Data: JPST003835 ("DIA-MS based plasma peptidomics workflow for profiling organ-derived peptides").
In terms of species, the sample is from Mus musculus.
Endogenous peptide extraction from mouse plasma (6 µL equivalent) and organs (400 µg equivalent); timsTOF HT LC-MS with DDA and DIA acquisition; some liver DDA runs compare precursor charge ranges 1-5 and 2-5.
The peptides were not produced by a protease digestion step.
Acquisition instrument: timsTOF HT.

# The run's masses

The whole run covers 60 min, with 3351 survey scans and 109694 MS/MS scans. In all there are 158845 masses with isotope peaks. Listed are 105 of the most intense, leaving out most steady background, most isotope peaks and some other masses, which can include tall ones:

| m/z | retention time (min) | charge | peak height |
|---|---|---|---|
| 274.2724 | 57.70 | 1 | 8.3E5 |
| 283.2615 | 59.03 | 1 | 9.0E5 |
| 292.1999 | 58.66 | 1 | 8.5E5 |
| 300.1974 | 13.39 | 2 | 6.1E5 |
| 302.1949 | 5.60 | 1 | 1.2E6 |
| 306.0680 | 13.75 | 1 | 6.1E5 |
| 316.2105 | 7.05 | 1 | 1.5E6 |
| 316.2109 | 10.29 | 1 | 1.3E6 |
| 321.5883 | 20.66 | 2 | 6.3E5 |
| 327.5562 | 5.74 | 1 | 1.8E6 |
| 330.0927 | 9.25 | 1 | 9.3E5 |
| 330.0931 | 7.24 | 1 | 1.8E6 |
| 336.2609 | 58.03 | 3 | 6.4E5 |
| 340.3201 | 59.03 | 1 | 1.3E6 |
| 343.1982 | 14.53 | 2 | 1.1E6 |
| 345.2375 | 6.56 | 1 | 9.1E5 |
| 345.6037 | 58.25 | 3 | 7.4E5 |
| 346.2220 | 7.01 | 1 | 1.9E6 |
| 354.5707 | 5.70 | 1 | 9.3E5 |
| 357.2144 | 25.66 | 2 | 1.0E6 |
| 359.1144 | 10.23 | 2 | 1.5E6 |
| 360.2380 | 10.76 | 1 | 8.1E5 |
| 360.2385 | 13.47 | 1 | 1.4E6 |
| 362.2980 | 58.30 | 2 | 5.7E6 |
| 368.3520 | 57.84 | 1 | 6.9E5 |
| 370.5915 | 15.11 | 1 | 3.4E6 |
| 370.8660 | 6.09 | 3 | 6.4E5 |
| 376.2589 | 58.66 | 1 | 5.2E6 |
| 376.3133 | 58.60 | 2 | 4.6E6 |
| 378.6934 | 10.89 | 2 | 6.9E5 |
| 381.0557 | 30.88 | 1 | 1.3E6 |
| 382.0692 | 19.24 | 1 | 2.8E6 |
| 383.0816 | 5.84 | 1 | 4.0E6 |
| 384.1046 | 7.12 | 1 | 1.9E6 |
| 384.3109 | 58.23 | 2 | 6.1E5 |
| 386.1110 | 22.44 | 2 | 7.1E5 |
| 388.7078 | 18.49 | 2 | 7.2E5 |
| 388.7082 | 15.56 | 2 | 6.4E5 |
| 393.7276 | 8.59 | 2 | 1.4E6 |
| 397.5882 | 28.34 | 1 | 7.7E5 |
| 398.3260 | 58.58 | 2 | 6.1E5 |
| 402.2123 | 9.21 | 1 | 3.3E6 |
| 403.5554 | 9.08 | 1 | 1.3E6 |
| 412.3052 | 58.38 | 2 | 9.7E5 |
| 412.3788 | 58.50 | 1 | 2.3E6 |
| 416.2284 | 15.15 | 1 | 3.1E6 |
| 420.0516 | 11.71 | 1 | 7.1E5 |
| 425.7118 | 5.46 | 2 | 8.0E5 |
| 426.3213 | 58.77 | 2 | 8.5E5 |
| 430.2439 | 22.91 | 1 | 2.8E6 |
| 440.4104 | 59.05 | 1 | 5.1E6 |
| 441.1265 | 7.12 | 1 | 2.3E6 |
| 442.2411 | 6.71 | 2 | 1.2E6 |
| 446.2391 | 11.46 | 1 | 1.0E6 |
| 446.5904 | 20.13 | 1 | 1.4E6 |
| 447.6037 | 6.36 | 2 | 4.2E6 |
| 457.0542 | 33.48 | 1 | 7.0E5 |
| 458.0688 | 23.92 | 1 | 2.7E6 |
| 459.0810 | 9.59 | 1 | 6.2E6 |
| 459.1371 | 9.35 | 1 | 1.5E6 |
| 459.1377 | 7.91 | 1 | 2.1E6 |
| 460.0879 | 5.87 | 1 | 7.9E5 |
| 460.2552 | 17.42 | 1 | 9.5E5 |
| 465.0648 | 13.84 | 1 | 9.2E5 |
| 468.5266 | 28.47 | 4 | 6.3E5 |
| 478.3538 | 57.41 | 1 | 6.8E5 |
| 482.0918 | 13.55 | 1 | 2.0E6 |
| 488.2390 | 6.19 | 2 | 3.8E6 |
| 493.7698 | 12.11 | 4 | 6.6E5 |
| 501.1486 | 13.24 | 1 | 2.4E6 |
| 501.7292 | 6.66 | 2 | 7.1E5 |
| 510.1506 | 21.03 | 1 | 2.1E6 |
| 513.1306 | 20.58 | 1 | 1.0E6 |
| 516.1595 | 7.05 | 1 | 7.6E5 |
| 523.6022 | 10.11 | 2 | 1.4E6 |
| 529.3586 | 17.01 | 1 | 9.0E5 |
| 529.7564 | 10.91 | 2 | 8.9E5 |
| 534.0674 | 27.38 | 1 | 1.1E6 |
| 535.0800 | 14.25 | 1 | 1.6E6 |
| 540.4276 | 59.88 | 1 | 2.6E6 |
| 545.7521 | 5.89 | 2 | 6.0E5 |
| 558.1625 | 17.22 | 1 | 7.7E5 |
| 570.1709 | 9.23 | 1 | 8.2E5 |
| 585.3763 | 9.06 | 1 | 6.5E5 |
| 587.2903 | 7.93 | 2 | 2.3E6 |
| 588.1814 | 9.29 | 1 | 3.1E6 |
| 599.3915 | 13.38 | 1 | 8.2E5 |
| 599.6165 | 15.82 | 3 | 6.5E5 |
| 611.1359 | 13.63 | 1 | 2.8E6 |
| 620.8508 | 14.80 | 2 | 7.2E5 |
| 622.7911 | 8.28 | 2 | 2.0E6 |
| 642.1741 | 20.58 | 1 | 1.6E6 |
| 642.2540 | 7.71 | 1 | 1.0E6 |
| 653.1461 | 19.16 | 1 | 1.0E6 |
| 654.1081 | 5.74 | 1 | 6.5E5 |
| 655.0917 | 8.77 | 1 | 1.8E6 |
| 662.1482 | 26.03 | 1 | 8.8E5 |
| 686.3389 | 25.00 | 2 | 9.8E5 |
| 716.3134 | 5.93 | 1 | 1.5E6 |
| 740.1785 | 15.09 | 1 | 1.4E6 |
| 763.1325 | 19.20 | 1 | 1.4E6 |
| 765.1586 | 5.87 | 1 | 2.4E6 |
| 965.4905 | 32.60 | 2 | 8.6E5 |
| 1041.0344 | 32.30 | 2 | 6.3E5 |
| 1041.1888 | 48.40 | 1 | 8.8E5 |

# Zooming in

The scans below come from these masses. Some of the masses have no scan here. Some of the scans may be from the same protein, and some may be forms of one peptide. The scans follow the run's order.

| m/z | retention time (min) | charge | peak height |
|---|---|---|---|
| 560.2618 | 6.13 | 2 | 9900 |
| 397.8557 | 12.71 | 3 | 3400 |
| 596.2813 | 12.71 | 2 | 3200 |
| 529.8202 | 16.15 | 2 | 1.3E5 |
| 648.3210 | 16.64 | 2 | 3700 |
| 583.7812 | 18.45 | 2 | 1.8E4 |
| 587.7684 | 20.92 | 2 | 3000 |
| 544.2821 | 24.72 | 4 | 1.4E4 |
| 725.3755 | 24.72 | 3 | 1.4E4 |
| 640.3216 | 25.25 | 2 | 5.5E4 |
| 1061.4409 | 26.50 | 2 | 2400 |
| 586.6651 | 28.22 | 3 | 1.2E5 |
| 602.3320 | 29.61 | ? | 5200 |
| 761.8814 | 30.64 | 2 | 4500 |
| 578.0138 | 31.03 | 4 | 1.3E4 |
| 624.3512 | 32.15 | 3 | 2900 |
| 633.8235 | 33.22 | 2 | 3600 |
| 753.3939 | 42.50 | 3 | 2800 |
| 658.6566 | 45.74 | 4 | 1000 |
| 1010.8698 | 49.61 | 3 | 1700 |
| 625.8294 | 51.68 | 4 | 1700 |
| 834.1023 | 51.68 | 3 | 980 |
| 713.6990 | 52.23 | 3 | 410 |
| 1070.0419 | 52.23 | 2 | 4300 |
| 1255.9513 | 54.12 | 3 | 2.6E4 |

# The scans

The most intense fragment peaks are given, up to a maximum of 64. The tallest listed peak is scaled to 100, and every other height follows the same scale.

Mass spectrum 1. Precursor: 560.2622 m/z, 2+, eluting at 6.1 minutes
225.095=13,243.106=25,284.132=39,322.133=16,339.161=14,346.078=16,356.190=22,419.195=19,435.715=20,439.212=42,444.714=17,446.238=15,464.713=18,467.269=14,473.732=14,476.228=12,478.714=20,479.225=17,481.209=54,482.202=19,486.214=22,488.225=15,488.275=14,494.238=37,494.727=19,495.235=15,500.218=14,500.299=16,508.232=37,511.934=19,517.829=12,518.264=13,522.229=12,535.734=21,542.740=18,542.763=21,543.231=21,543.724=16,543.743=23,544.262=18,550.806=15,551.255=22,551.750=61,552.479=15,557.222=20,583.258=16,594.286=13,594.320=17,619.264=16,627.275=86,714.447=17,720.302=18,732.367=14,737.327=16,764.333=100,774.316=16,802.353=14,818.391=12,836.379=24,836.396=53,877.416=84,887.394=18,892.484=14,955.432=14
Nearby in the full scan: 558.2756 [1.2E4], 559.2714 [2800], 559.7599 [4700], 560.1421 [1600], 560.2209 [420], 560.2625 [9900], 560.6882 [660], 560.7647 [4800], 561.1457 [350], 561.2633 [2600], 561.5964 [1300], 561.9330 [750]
Peptide candidates: {"NQLHDEVHQ": "99%"}
Source protein: Neuroendocrine convertase 2 (Pcsk2, P21661)
Fragment assignments: b2-H2O 225.095 | b2 243.106 | y2 284.132 | b3-NH3 339.161 | b3 356.190 | y7(2+) 439.212 | b4-NH3 476.228 | b8-NH3(2+) 478.714 | y4-H2O 494.238 | y8-NH3(2+) 494.727 | precursor-H2O(2+) 551.255 | precursor-NH3(2+) 551.750 | y5 627.275 | b6-NH3 720.302 | b6 737.327 | y6 764.333 | b7-H2O 818.391 | b7 836.396 | y7 877.416 | b8-H2O 955.432

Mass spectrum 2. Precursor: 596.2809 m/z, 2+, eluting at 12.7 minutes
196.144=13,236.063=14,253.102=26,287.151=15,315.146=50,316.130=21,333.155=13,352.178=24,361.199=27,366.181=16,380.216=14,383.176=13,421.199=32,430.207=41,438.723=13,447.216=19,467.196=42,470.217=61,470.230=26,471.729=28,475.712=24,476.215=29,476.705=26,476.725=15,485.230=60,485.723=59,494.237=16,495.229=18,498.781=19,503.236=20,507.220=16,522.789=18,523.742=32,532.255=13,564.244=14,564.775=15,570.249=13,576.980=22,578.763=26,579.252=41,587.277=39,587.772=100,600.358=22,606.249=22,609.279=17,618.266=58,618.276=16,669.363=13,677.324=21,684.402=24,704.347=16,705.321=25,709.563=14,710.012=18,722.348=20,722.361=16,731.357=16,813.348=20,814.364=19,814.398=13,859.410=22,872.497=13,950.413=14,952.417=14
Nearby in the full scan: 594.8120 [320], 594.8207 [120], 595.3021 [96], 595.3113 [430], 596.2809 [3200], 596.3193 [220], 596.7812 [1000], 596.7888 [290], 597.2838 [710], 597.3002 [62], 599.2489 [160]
Peptide candidates: {"QLHDEVHQW": "99%"}
Source protein: Neuroendocrine convertase 2 (Pcsk2, P21661)
Fragment assignments: y2-H2O 315.146 | y2-NH3 316.130 | y2 333.155 | b3-H2O 361.199 | internal-LHD 366.181 | b7-H2O(2+) 421.199 | b7(2+) 430.207 | y7-NH3(2+) 467.196 | y3 470.217 | y7(2+) 475.712 | y7(2+)+i 476.215 | b8-H2O(2+) 485.230 | b8-NH3(2+) 485.723 | b4 494.237 | y8-NH3(2+) 523.742 | y8(2+) 532.255 | precursor-H2O(2+) 587.277 | precursor-NH3(2+) 587.772 | b5-NH3 606.249 | b6-H2O 704.347 | b6-NH3 705.321 | b6 722.348 | y6 813.348 | b7 859.410 | y7 950.413

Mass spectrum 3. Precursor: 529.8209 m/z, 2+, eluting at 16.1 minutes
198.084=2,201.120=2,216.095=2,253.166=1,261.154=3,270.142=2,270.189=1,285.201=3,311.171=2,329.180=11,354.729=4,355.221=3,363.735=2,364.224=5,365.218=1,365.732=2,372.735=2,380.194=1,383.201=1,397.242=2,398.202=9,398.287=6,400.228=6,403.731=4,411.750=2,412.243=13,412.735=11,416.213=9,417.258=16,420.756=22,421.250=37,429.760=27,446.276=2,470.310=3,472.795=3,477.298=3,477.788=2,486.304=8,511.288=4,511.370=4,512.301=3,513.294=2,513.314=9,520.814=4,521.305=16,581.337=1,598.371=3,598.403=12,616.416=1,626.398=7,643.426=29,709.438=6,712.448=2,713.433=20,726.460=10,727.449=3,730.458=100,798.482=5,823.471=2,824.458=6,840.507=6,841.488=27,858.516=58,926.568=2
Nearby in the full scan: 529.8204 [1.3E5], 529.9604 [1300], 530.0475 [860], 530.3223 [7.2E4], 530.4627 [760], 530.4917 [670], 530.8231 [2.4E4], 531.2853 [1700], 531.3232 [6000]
Peptide candidates: {"SLQSILRKN": "99%"}
Source protein: Neuroendocrine convertase 2 (Pcsk2, P21661)
Fragment assignments: b2 201.120 | y2 261.154 | internal-RK 285.201 | b3-H2O 311.171 | b3 329.180 | y6(2+) 365.732 | b4-H2O 398.202 | internal-LRK 398.287 | y3-NH3 400.228 | b4 416.213 | y3 417.258 | y7-H2O(2+) 420.756 | y7-NH3(2+) 421.250 | y7(2+) 429.760 | internal-SILR 470.310 | y8-H2O(2+) 477.298 | y8-NH3(2+) 477.788 | y8(2+) 486.304 | b5-H2O 511.288 | internal-ILRK 511.370 | y4-NH3 513.314 | precursor-H2O(2+) 520.814 | precursor-NH3(2+) 521.305 | y5-NH3 626.398 | y5 643.426 | y6-H2O 712.448 | y6-NH3 713.433 | y6 730.458 | b7 798.482 | y7-H2O 840.507 | y7-NH3 841.488 | y7 858.516 | b8 926.568

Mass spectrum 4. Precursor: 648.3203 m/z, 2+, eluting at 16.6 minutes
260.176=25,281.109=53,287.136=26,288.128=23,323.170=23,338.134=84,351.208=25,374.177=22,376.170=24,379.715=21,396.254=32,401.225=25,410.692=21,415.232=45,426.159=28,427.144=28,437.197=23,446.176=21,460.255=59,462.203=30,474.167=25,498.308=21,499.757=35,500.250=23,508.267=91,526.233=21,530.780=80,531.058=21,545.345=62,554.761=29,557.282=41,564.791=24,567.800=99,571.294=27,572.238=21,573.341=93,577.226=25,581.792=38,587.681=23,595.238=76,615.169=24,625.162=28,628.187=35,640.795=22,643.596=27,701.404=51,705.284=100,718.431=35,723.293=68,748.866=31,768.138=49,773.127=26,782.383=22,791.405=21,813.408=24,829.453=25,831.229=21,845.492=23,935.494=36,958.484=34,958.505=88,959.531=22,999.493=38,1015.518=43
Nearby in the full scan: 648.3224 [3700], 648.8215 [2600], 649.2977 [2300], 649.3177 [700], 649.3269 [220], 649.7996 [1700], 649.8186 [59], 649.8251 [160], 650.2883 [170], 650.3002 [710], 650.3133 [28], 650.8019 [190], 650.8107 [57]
Peptide candidates: {"IKM(ox)ALQQEGFD": "99%"}
Source protein: Neuroendocrine convertase 2 (Pcsk2, P21661)
Fragment assignments: y2 281.109 | y3 338.134 | b6(2+) 351.208 | b7(2+) 415.232 | b4 460.255 | b9-NH3(2+) 499.757 | b9(2+) 508.267 | a5 545.345 | b5 573.341 | y5-H2O 577.226 | b10(2+) 581.792 | y5 595.238 | b6 701.404 | y6-H2O 705.284 | y6 723.293 | b7 829.453 | b8 958.505 | b9 1015.518

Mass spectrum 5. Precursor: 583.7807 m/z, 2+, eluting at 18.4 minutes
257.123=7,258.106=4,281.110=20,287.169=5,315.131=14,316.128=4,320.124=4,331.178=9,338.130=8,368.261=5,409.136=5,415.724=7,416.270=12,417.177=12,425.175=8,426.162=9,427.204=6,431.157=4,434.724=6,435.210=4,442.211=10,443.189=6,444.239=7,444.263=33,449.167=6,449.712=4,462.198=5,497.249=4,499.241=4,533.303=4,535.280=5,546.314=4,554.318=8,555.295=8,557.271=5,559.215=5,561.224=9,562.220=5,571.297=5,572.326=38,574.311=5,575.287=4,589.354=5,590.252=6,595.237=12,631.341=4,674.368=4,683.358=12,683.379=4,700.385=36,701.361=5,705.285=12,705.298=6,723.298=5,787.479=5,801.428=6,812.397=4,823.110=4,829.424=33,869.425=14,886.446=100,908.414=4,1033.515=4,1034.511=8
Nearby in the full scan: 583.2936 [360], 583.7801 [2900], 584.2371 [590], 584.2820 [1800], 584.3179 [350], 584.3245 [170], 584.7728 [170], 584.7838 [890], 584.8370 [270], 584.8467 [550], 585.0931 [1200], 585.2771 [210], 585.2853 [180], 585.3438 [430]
Compared with scan 4, the neutral mass is about 129.08 Da lighter. The peaks in common include scan 4's y2, y3, y5 and y6. Shifted by that mass: that scan's b4 to 331.178 (b3 here), b5 to 444.263 (b4 here), b6 to 572.326 (b5 here), b7 to 700.385 (b6 here), b8 to 829.424 (b7 here).
Peptide candidates: {"KMALQQEGFD": "99%"}
Source protein: Neuroendocrine convertase 2 (Pcsk2, P21661)
Fragment assignments: internal-QQ 257.123 | internal-QE 258.106 | y2 281.110 | internal-QEG 315.131 | y3-H2O 320.124 | b3 331.178 | y3 338.130 | a4 416.270 | b8-H2O(2+) 434.724 | b8-NH3(2+) 435.210 | internal-QQEG 443.189 | b4 444.263 | y4-H2O 449.167 | internal-QEGF 462.198 | b5-H2O 554.318 | b5-NH3 555.295 | b5 572.326 | y5 595.237 | b6-NH3 683.358 | b6 700.385 | y6-H2O 705.285 | y6 723.298 | a7 801.428 | b7-NH3 812.397 | b7 829.424 | b8-NH3 869.425 | b8 886.446 | b9 1033.515

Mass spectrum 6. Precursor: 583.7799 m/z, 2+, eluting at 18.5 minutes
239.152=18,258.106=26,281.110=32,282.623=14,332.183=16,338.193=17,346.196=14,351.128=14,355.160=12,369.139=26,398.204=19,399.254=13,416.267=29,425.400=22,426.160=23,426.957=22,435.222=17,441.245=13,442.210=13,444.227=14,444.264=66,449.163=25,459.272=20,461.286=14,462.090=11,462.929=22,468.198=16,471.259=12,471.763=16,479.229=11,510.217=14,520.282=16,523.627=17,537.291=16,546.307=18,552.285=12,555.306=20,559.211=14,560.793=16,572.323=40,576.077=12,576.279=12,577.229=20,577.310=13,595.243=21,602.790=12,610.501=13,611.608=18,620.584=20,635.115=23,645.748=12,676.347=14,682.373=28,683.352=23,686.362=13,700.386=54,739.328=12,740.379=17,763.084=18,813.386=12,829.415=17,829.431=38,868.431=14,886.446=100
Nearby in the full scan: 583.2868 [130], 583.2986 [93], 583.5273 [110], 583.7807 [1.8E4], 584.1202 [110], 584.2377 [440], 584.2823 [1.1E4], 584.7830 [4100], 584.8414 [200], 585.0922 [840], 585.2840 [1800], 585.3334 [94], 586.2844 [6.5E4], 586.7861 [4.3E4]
Same precursor as scan 5 and at about the same time. Recurring here: scan 5's b4, b5, b6, b7, b8, y2 and y5.
Peptide candidates: {"KMALQQEGFD": "99%"}
Source protein: Neuroendocrine convertase 2 (Pcsk2, P21661)
Fragment assignments: y2 281.110 | a4 416.267 | internal-ALQQ 441.245 | internal-MALQ 444.227 | b4 444.264 | y4-H2O 449.163 | b5-NH3 555.306 | b5 572.323 | y5-H2O 577.229 | y5 595.243 | b6-H2O 682.373 | b6-NH3 683.352 | b6 700.386 | b7 829.431 | b8-H2O 868.431 | b8 886.446

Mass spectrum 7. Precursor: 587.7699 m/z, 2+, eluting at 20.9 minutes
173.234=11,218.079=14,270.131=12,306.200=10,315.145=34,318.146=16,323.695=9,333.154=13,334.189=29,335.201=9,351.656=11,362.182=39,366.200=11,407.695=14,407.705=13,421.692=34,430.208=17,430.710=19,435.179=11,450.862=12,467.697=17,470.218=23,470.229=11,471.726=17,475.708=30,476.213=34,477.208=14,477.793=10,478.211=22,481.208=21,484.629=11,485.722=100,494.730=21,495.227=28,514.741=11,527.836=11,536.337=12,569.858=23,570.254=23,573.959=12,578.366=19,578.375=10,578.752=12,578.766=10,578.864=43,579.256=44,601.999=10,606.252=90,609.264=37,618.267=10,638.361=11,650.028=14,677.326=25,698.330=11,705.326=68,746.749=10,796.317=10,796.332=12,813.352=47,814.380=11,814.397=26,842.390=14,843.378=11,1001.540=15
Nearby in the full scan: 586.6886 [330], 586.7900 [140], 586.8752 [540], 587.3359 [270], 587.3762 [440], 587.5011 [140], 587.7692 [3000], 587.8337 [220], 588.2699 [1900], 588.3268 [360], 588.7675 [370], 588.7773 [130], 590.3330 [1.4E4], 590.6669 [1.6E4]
Compared with scan 2, the neutral mass is about 17.02 Da lighter. Recurring here: that scan's y2, y3, y6 and y7(2+). Shifted by that mass, divided by the ion's charge: scan 2's b4 to 477.208, b6 to 705.326, b7(2+) to 421.692.
Peptide candidates: {"(pyro)-QLHDEVHQW": "99%"}
Source protein: Neuroendocrine convertase 2 (Pcsk2, P21661)
Fragment assignments: y2-H2O 315.145 | y2 333.154 | a3 334.189 | b3 362.182 | b7(2+) 421.692 | y3 470.218 | y7(2+) 475.708 | y7(2+)+i 476.213 | b4 477.208 | b8(2+) 485.722 | precursor-H2O(2+) 578.766 | precursor-NH3(2+) 579.256 | b5 606.252 | a6 677.326 | y5 698.330 | b6 705.326 | y6-NH3 796.332 | y6 813.352

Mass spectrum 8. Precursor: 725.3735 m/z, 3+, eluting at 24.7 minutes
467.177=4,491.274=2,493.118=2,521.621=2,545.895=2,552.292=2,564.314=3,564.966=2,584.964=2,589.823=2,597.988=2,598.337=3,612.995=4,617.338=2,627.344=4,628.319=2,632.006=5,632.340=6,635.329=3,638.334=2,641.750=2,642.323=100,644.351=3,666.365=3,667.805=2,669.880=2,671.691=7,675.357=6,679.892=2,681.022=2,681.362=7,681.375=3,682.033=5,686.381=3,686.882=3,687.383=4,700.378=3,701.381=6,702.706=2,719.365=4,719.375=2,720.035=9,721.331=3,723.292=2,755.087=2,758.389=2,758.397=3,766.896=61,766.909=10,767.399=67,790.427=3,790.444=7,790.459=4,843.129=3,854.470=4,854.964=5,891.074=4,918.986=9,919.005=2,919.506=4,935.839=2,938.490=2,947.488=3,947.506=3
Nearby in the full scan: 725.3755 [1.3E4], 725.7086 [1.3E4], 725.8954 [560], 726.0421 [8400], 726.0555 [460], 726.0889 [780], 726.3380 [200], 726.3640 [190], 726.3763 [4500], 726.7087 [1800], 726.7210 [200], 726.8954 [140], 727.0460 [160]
Compared with scan 4, the neutral mass is about 878.47 Da heavier. The peaks in common include that scan's y6. Moved by the same mass, divided by the ion's charge: that scan's b6(2+) to 790.444 (b13(2+) here), b7(2+) to 854.470 (b14(2+) here), b9(2+) to 947.506 (b16(2+) here).
Peptide candidates: {"QLERDPRIKMALQQEGFD": "90%"}
Source protein: Neuroendocrine convertase 2 (Pcsk2, P21661)
Fragment assignments: y4 467.177 | b5 642.323 | b11(2+) 669.880 | precursor-H2O(3+) 719.365 | y6 723.292 | y13-NH3(2+) 758.389 | y13(2+) 766.896 | y13(2+)+i 767.399 | b13(2+) 790.444 | b14(2+) 854.470 | b14(2+)+i 854.964 | b15(2+) 918.986 | b16-H2O(2+) 938.490 | b16(2+) 947.506

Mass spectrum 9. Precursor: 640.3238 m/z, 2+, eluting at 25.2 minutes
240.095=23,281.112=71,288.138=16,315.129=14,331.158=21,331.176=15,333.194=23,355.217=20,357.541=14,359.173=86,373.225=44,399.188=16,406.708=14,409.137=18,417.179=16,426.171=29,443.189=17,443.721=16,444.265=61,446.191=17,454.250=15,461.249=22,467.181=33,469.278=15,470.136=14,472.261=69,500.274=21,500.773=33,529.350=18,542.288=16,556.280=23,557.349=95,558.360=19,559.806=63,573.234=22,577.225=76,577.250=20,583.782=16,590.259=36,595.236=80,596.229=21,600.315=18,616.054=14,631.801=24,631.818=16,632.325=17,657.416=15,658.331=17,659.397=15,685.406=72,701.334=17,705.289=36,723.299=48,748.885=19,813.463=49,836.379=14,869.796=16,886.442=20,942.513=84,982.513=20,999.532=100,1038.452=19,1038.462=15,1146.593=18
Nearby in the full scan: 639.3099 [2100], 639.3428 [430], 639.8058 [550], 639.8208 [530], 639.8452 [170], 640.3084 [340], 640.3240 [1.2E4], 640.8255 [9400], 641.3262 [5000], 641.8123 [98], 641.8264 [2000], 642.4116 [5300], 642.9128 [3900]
Against scan 4, this peptide measures about 15.99 Da lighter. Shared peaks include that scan's y2, y5 and y6. Shifted by that mass: that scan's b4 to 444.265, b5 to 557.349, b6 to 685.406, b7 to 813.463, b8 to 942.513.
Peptide candidates: {"IKMALQQEGFD": "99%"}
Source protein: Neuroendocrine convertase 2 (Pcsk2, P21661)
Fragment assignments: y2 281.112 | internal-QEG 315.129 | b3-H2O 355.217 | b3 373.225 | internal-QQEG 443.189 | b4 444.265 | y4 467.181 | b9(2+) 500.274 | a5 529.350 | b5 557.349 | y5-H2O 577.225 | y10(2+) 583.782 | y5 595.236 | precursor-NH3(2+) 631.801 | a6 657.416 | b6 685.406 | y6-H2O 705.289 | y6 723.299 | b7 813.463 | y7 836.379 | b8 942.513 | b9-NH3 982.513 | b9 999.532 | y9 1038.452 | b10 1146.593

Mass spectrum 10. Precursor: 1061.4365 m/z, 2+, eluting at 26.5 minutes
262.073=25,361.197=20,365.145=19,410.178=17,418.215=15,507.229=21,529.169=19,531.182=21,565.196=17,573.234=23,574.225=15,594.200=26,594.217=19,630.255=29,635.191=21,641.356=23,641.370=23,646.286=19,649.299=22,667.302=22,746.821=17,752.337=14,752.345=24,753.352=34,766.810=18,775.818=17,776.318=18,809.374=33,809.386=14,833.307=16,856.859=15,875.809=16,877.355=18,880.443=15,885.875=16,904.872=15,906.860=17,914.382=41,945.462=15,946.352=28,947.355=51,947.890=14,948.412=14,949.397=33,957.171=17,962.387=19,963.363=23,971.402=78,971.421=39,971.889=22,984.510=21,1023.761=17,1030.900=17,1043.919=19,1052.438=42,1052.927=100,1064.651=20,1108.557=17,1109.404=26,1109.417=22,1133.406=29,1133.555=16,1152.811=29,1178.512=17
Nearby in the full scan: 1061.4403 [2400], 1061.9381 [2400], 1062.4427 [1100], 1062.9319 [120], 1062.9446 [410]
Peptide candidates: {"RGFGGGGYGGFYNSDGYGGNY": "90%"}
Source protein: ATP-dependent RNA helicase DDX3X (Ddx3x, Q62167)
Fragment assignments: b3 361.197 | internal-YNS 365.145 | b4 418.215 | b11(2+) 507.229 | y5 573.234 | y6 630.255 | b15(2+) 746.821 | b8 752.345 | b16-NH3(2+) 766.810 | b9 809.374 | b17(2+) 856.859 | b19-H2O(2+) 904.872 | y9 946.352 | b20-NH3(2+) 962.387 | precursor-H2O(2+) 1052.438 | precursor-NH3(2+) 1052.927 | y10 1109.417

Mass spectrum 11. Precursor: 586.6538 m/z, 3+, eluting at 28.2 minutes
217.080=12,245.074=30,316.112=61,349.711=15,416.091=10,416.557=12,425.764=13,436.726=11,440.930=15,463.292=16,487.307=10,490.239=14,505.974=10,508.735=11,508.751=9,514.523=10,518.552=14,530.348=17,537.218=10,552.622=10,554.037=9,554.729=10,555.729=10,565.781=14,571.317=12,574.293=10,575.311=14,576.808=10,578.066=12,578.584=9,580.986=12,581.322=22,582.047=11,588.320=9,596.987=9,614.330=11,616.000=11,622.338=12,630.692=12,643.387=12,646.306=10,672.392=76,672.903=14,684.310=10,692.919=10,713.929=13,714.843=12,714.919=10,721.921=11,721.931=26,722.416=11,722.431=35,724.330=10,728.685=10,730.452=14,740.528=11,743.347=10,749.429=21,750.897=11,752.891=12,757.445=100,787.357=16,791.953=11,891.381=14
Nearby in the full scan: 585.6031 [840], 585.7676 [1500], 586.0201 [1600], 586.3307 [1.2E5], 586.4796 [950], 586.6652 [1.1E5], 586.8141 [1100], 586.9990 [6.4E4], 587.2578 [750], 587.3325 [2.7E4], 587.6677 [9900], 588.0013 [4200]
Peptide candidates: {"DEAVERSLQSILRKN": "90%"}
Source protein: Neuroendocrine convertase 2 (Pcsk2, P21661)
Fragment assignments: a2 217.080 | b2 245.074 | b3 316.112 | y4 530.348 | precursor-NH3(3+) 580.986 | precursor-NH3(3+)+i 581.322 | y11(2+) 672.392 | y12(2+) 721.921 | y12(2+)+i 722.416 | y6 730.452 | y13(2+) 757.445 | b7 787.357

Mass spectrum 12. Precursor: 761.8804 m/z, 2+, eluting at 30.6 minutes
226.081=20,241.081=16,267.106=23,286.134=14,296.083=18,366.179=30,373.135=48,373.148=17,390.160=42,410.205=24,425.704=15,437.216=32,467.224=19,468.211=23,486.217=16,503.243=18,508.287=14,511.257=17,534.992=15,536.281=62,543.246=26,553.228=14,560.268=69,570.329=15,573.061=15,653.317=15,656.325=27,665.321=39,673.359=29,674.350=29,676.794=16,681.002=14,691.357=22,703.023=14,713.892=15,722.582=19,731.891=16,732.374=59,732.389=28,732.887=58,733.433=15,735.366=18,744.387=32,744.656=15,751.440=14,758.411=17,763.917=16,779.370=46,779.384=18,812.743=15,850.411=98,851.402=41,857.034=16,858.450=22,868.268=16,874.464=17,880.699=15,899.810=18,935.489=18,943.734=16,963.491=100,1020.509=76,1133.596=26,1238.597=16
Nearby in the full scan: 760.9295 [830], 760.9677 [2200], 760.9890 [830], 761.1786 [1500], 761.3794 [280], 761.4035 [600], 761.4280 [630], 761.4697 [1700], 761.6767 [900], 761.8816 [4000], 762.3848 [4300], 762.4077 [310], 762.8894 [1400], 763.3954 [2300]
Peptide candidates: {"(ac)-SHVAVENALGLDQQ": "99%"}
Source protein: ATP-dependent RNA helicase DDX3X (Ddx3x, Q62167)
Fragment assignments: b2 267.106 | b3 366.179 | y3-NH3 373.135 | y3 390.160 | b8(2+) 425.704 | b4 437.216 | y4-NH3 486.217 | y4 503.243 | a5 508.287 | b5 536.281 | y5-NH3 543.246 | y5 560.268 | y6-NH3 656.325 | b6 665.321 | y6 673.359 | y7 744.387 | b7 779.370 | b8 850.411 | a9 935.489 | b9 963.491 | b10 1020.509 | b11 1133.596

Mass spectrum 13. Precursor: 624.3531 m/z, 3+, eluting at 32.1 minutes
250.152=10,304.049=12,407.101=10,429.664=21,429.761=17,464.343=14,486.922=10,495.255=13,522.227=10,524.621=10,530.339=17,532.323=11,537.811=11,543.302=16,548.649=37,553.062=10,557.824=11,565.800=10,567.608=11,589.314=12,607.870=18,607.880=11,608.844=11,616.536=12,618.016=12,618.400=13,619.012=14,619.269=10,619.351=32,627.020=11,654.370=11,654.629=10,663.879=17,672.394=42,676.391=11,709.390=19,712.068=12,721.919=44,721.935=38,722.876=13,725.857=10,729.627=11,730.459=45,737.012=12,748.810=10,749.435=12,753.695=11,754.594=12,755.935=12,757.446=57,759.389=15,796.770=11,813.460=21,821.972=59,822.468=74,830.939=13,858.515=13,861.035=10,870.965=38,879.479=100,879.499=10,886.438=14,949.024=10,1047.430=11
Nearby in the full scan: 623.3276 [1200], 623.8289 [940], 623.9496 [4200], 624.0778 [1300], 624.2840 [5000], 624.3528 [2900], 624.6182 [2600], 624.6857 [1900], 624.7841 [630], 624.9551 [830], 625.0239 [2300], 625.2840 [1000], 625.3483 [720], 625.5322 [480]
Compared with scan 11, this peptide measures about 113.10 Da heavier. Recurring here: scan 11's y4, y6, y11(2+), y12(2+) and y13(2+).
Peptide candidates: {"LDEAVERSLQSILRKN": "99%"}
Source protein: Neuroendocrine convertase 2 (Pcsk2, P21661)
Fragment assignments: y7(2+) 429.761 | y4 530.339 | y10(2+) 607.870 | y11-NH3(2+) 663.879 | y11(2+) 672.394 | y12(2+) 721.919 | y6 730.459 | y13(2+) 757.446 | y14-NH3(2+) 813.460 | y14(2+) 821.972 | y14(2+)+i 822.468 | y7 858.515 | y15-NH3(2+) 870.965 | y15(2+) 879.479

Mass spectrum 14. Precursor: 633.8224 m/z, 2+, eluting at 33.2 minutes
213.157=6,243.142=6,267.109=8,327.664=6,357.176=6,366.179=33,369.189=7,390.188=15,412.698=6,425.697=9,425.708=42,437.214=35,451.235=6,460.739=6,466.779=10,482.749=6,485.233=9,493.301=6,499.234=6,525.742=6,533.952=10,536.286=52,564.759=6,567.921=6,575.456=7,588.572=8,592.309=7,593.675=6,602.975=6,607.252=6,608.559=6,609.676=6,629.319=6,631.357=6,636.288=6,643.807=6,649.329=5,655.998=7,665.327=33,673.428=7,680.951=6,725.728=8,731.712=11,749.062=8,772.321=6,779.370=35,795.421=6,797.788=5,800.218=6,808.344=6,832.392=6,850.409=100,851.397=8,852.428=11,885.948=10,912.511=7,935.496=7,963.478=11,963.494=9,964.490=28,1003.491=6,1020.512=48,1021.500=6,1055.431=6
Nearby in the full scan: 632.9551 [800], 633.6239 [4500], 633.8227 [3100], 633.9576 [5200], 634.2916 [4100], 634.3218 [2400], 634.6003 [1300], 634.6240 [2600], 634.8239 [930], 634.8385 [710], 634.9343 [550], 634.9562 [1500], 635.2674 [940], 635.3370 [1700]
Against scan 12, the neutral mass is about 256.12 Da lighter. Shared peaks include that scan's b4, b5, b6, b7, b8, b8(2+), b9 and b10.
Peptide candidates: {"(ac)-SHVAVENALGLD": "99%"}
Source protein: ATP-dependent RNA helicase DDX3X (Ddx3x, Q62167)
Fragment assignments: b2 267.109 | b3 366.179 | b7(2+) 390.188 | b8(2+) 425.708 | b4 437.214 | b5 536.286 | b6 665.327 | b7 779.370 | b8-H2O 832.392 | b8 850.409 | a9 935.496 | b9 963.494 | b10-NH3 1003.491 | b10 1020.512

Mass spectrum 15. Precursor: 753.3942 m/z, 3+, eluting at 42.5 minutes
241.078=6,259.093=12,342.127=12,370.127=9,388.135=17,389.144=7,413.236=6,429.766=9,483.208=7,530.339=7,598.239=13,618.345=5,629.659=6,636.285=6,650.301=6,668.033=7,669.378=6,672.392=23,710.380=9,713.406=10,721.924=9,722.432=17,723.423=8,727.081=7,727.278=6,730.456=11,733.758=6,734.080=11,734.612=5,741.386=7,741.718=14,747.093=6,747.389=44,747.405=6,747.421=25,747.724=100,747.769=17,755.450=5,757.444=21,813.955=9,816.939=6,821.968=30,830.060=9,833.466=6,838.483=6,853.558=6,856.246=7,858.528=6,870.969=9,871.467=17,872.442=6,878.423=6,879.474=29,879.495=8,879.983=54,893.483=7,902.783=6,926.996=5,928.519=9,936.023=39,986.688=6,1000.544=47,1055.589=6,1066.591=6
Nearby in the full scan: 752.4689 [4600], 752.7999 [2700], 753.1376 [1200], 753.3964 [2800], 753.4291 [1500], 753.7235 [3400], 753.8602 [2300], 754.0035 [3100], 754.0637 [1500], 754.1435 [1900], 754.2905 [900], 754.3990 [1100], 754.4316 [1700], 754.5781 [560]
Compared with scan 13, this peptide measures about 387.12 Da heavier. The peaks in common include scan 13's y4, y6, y7(2+), y11(2+), y12(2+), y13(2+), y14(2+) and y15(2+).
Peptide candidates: {"EEELDEAVERSLQSILRKN": "99%"}
Source protein: Neuroendocrine convertase 2 (Pcsk2, P21661)
Fragment assignments: b2-H2O 241.078 | b2 259.093 | b3-H2O 370.127 | b3 388.135 | y7(2+) 429.766 | b4-H2O 483.208 | y4 530.339 | b5-H2O 598.239 | y11(2+) 672.392 | y18(3+) 710.380 | y12-NH3(2+) 713.406 | y12(2+) 721.924 | b6-H2O 727.278 | y6 730.456 | precursor-H2O(3+) 747.389 | precursor-NH3(3+) 747.724 | y13(2+) 757.444 | y14(2+) 821.968 | y15-NH3(2+) 870.969 | y15-NH3(2+)+i 871.467 | y15(2+) 879.474 | y15(2+)+i 879.983 | y16(2+) 936.023 | y17(2+) 1000.544

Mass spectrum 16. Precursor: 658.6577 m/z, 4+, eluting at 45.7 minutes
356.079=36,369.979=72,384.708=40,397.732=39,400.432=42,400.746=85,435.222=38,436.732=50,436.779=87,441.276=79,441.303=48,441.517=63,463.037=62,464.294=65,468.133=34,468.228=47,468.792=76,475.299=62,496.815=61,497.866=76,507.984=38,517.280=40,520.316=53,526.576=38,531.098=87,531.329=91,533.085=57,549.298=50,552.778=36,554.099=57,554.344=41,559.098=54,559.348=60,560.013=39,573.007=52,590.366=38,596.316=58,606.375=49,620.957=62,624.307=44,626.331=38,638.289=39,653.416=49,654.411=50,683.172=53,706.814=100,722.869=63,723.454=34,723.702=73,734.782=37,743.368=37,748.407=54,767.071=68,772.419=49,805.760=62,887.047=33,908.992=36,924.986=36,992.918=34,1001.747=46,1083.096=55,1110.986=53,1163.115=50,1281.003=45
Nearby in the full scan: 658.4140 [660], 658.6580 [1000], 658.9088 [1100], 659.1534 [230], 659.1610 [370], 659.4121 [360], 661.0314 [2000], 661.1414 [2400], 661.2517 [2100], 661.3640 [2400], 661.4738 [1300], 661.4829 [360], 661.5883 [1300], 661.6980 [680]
Peptide candidates: unknown

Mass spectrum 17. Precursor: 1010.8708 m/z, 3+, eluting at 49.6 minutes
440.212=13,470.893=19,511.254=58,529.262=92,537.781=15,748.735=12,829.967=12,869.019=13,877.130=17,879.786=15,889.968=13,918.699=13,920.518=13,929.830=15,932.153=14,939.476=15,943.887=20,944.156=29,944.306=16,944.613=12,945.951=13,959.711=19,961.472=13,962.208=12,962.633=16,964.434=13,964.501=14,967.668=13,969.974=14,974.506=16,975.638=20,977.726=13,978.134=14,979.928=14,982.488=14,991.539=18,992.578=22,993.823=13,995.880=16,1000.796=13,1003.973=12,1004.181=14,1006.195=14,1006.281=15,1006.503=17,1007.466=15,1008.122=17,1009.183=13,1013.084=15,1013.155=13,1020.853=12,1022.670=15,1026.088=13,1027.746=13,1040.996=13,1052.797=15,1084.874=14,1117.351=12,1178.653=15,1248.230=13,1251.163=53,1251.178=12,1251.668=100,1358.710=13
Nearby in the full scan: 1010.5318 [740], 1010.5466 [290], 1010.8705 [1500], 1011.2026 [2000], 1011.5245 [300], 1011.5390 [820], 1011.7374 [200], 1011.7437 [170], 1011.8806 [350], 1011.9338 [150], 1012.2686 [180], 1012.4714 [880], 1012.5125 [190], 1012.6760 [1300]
Peptide candidates: no confident match

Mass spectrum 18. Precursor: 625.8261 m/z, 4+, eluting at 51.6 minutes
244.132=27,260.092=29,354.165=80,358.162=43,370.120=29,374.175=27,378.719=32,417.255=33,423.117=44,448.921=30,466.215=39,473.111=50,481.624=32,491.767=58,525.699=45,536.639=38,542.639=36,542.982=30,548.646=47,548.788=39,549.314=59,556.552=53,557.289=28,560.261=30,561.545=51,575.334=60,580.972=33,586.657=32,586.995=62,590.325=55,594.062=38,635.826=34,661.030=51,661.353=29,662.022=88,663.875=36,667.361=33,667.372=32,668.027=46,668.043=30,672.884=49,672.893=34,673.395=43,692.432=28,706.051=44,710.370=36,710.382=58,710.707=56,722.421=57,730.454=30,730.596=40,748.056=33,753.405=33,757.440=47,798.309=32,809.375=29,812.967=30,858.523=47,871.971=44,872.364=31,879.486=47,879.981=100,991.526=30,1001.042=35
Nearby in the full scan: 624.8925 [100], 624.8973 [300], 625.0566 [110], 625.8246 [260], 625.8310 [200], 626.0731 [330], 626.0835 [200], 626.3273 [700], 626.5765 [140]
Against scan 15, this peptide measures about 242.11 Da heavier. The peaks in common include that scan's y6, y13(2+), y15(2+) and y18(3+).
Peptide candidates: {"ELEEELDEAVERSLQSILRKN": "90%"}
Source protein: Neuroendocrine convertase 2 (Pcsk2, P21661)
Fragment assignments: y2-NH3 244.132 | b3-H2O 354.165 | internal-ELD 358.162 | y3 417.255 | y12(3+) 481.624 | y15(3+) 586.657 | y15(3+)+i 586.995 | y11-NH3(2+) 663.875 | y17(3+) 667.361 | y18(3+) 710.382 | y6 730.454 | y19(3+) 753.405 | y13(2+) 757.440 | y14-H2O(2+) 812.967 | y7 858.523 | y15(2+) 879.486 | y17-H2O(2+) 991.526

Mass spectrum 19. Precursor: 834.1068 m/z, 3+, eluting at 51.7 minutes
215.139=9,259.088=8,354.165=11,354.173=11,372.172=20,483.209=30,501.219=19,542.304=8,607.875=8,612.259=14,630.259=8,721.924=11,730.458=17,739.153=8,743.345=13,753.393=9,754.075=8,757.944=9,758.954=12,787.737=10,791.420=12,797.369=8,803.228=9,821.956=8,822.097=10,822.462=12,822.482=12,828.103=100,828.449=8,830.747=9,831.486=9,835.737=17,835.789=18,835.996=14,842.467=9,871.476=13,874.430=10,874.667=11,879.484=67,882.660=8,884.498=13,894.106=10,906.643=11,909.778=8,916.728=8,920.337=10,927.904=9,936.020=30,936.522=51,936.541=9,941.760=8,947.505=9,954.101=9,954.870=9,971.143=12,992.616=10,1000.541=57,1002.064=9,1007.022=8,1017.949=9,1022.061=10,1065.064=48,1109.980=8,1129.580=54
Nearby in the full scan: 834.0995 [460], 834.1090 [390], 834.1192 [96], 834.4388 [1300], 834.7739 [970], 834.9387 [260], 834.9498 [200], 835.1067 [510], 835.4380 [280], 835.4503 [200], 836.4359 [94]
Same neutral mass as scan 18, in a different charge state and at about the same time. Recurring here: that scan's y6, y15(2+) and y19(3+).
Peptide candidates: {"ELEEELDEAVERSLQSILRKN": "90%"}
Source protein: Neuroendocrine convertase 2 (Pcsk2, P21661)
Fragment assignments: a2 215.139 | b3-H2O 354.165 | b3 372.172 | b4-H2O 483.209 | b4 501.219 | y10(2+) 607.875 | b5-H2O 612.259 | b5 630.259 | y12(2+) 721.924 | y6 730.458 | b6 743.345 | y19(3+) 753.393 | y14(2+) 821.956 | y14(2+)+i 822.462 | precursor-H2O(3+) 828.103 | y15(2+) 879.484 | y16(2+) 936.020 | y16(2+)+i 936.522 | y17(2+) 1000.541 | y18(2+) 1065.064 | y19(2+) 1129.580

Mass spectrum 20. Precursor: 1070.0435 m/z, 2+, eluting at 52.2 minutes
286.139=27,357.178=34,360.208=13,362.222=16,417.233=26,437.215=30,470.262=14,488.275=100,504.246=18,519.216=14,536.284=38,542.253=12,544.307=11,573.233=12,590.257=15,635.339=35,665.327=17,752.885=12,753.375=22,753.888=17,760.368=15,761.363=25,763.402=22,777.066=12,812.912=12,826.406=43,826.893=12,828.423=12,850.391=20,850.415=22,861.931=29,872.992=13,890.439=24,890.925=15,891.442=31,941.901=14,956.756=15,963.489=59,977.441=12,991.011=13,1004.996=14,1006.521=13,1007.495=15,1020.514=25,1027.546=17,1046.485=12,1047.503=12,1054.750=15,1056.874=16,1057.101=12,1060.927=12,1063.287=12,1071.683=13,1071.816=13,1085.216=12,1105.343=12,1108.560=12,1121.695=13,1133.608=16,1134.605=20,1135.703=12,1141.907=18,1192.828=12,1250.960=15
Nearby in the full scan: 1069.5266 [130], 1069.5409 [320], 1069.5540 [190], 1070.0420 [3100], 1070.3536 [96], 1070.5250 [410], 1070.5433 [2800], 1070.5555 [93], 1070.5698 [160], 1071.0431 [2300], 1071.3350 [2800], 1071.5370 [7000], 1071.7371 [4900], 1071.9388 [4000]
Compared with scan 12, the neutral mass is about 616.33 Da heavier. The peaks in common include that scan's b4, b5, b6, b8, b9, b10 and b11.
Peptide candidates: {"(ac)-SHVAVENALGLDQQFAGLDL": "99%"}
Source protein: ATP-dependent RNA helicase DDX3X (Ddx3x, Q62167)
Fragment assignments: internal-GLD 286.139 | internal-LDQ 357.178 | y3 360.208 | y4 417.233 | b4 437.215 | y5-H2O 470.262 | y5 488.275 | b5 536.284 | y6 635.339 | b6 665.327 | b14(2+) 752.885 | b7-H2O 761.363 | y7 763.402 | b15(2+) 826.406 | b8 850.415 | b16(2+) 861.931 | b17(2+) 890.439 | y8 891.442 | b9 963.489 | b10 1020.514 | b11 1133.608 | b11+i 1134.605

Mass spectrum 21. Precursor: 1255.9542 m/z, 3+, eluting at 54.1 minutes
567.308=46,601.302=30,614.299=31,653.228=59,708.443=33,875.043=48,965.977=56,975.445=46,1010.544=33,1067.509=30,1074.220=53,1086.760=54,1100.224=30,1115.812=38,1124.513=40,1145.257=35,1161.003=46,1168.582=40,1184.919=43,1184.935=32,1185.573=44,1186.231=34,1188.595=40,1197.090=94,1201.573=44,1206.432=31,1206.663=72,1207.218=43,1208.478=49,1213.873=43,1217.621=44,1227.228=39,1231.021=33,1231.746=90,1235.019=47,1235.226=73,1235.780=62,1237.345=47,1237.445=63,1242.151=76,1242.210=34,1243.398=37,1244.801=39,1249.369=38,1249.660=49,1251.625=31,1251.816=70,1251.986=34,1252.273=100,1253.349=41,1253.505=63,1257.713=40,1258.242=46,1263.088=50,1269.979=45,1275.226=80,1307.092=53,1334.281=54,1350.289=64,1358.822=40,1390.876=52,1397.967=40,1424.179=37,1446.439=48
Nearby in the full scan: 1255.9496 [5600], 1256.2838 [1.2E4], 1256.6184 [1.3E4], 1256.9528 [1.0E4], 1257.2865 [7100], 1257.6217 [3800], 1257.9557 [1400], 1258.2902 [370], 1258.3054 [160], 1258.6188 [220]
Peptide candidates: no peptide assigned

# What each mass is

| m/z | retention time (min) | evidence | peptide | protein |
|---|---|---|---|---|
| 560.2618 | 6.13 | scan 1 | NQLHDEVHQ | Pcsk2 |
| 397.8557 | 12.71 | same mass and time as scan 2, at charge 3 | QLHDEVHQW | Pcsk2 |
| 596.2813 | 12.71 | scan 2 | QLHDEVHQW | Pcsk2 |
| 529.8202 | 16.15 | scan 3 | SLQSILRKN | Pcsk2 |
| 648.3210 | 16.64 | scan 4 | IKM(ox)ALQQEGFD | Pcsk2 |
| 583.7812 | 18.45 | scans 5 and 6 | KMALQQEGFD | Pcsk2 |
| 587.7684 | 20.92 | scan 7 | (pyro)-QLHDEVHQW | Pcsk2 |
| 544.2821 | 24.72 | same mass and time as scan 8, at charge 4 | QLERDPRIKMALQQEGFD | Pcsk2 |
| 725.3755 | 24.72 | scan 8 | QLERDPRIKMALQQEGFD | Pcsk2 |
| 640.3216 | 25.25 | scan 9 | IKMALQQEGFD | Pcsk2 |
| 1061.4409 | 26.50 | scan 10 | RGFGGGGYGGFYNSDGYGGNY | Ddx3x |
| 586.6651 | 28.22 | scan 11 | DEAVERSLQSILRKN | Pcsk2 |
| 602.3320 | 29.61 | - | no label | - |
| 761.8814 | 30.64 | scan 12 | (ac)-SHVAVENALGLDQQ | Ddx3x |
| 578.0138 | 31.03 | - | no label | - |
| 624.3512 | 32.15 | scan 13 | LDEAVERSLQSILRKN | Pcsk2 |
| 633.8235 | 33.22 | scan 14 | (ac)-SHVAVENALGLD | Ddx3x |
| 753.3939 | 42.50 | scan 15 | EEELDEAVERSLQSILRKN | Pcsk2 |
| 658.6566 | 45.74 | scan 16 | no label | - |
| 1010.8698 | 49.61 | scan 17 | no label | - |
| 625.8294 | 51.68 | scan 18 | ELEEELDEAVERSLQSILRKN | Pcsk2 |
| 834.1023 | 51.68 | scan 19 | ELEEELDEAVERSLQSILRKN | Pcsk2 |
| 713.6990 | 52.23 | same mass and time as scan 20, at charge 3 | (ac)-SHVAVENALGLDQQFAGLDL | Ddx3x |
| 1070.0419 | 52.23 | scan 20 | (ac)-SHVAVENALGLDQQFAGLDL | Ddx3x |
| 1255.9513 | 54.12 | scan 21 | no label | - |

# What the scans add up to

- Scans 1, 2, 3, 4, 5, 6, 7, 8, 9, 11, 13, 15, 18 and 19: 10 peptides of Neuroendocrine convertase 2 (Pcsk2, P21661). These scans cover residues 87-104, 419-428 and 617-637 of its 637 residues.
- Scans 10, 12, 14 and 20: 4 peptides of ATP-dependent RNA helicase DDX3X (Ddx3x, Q62167). These scans cover residues 2-21 and 632-652 of its 662 residues.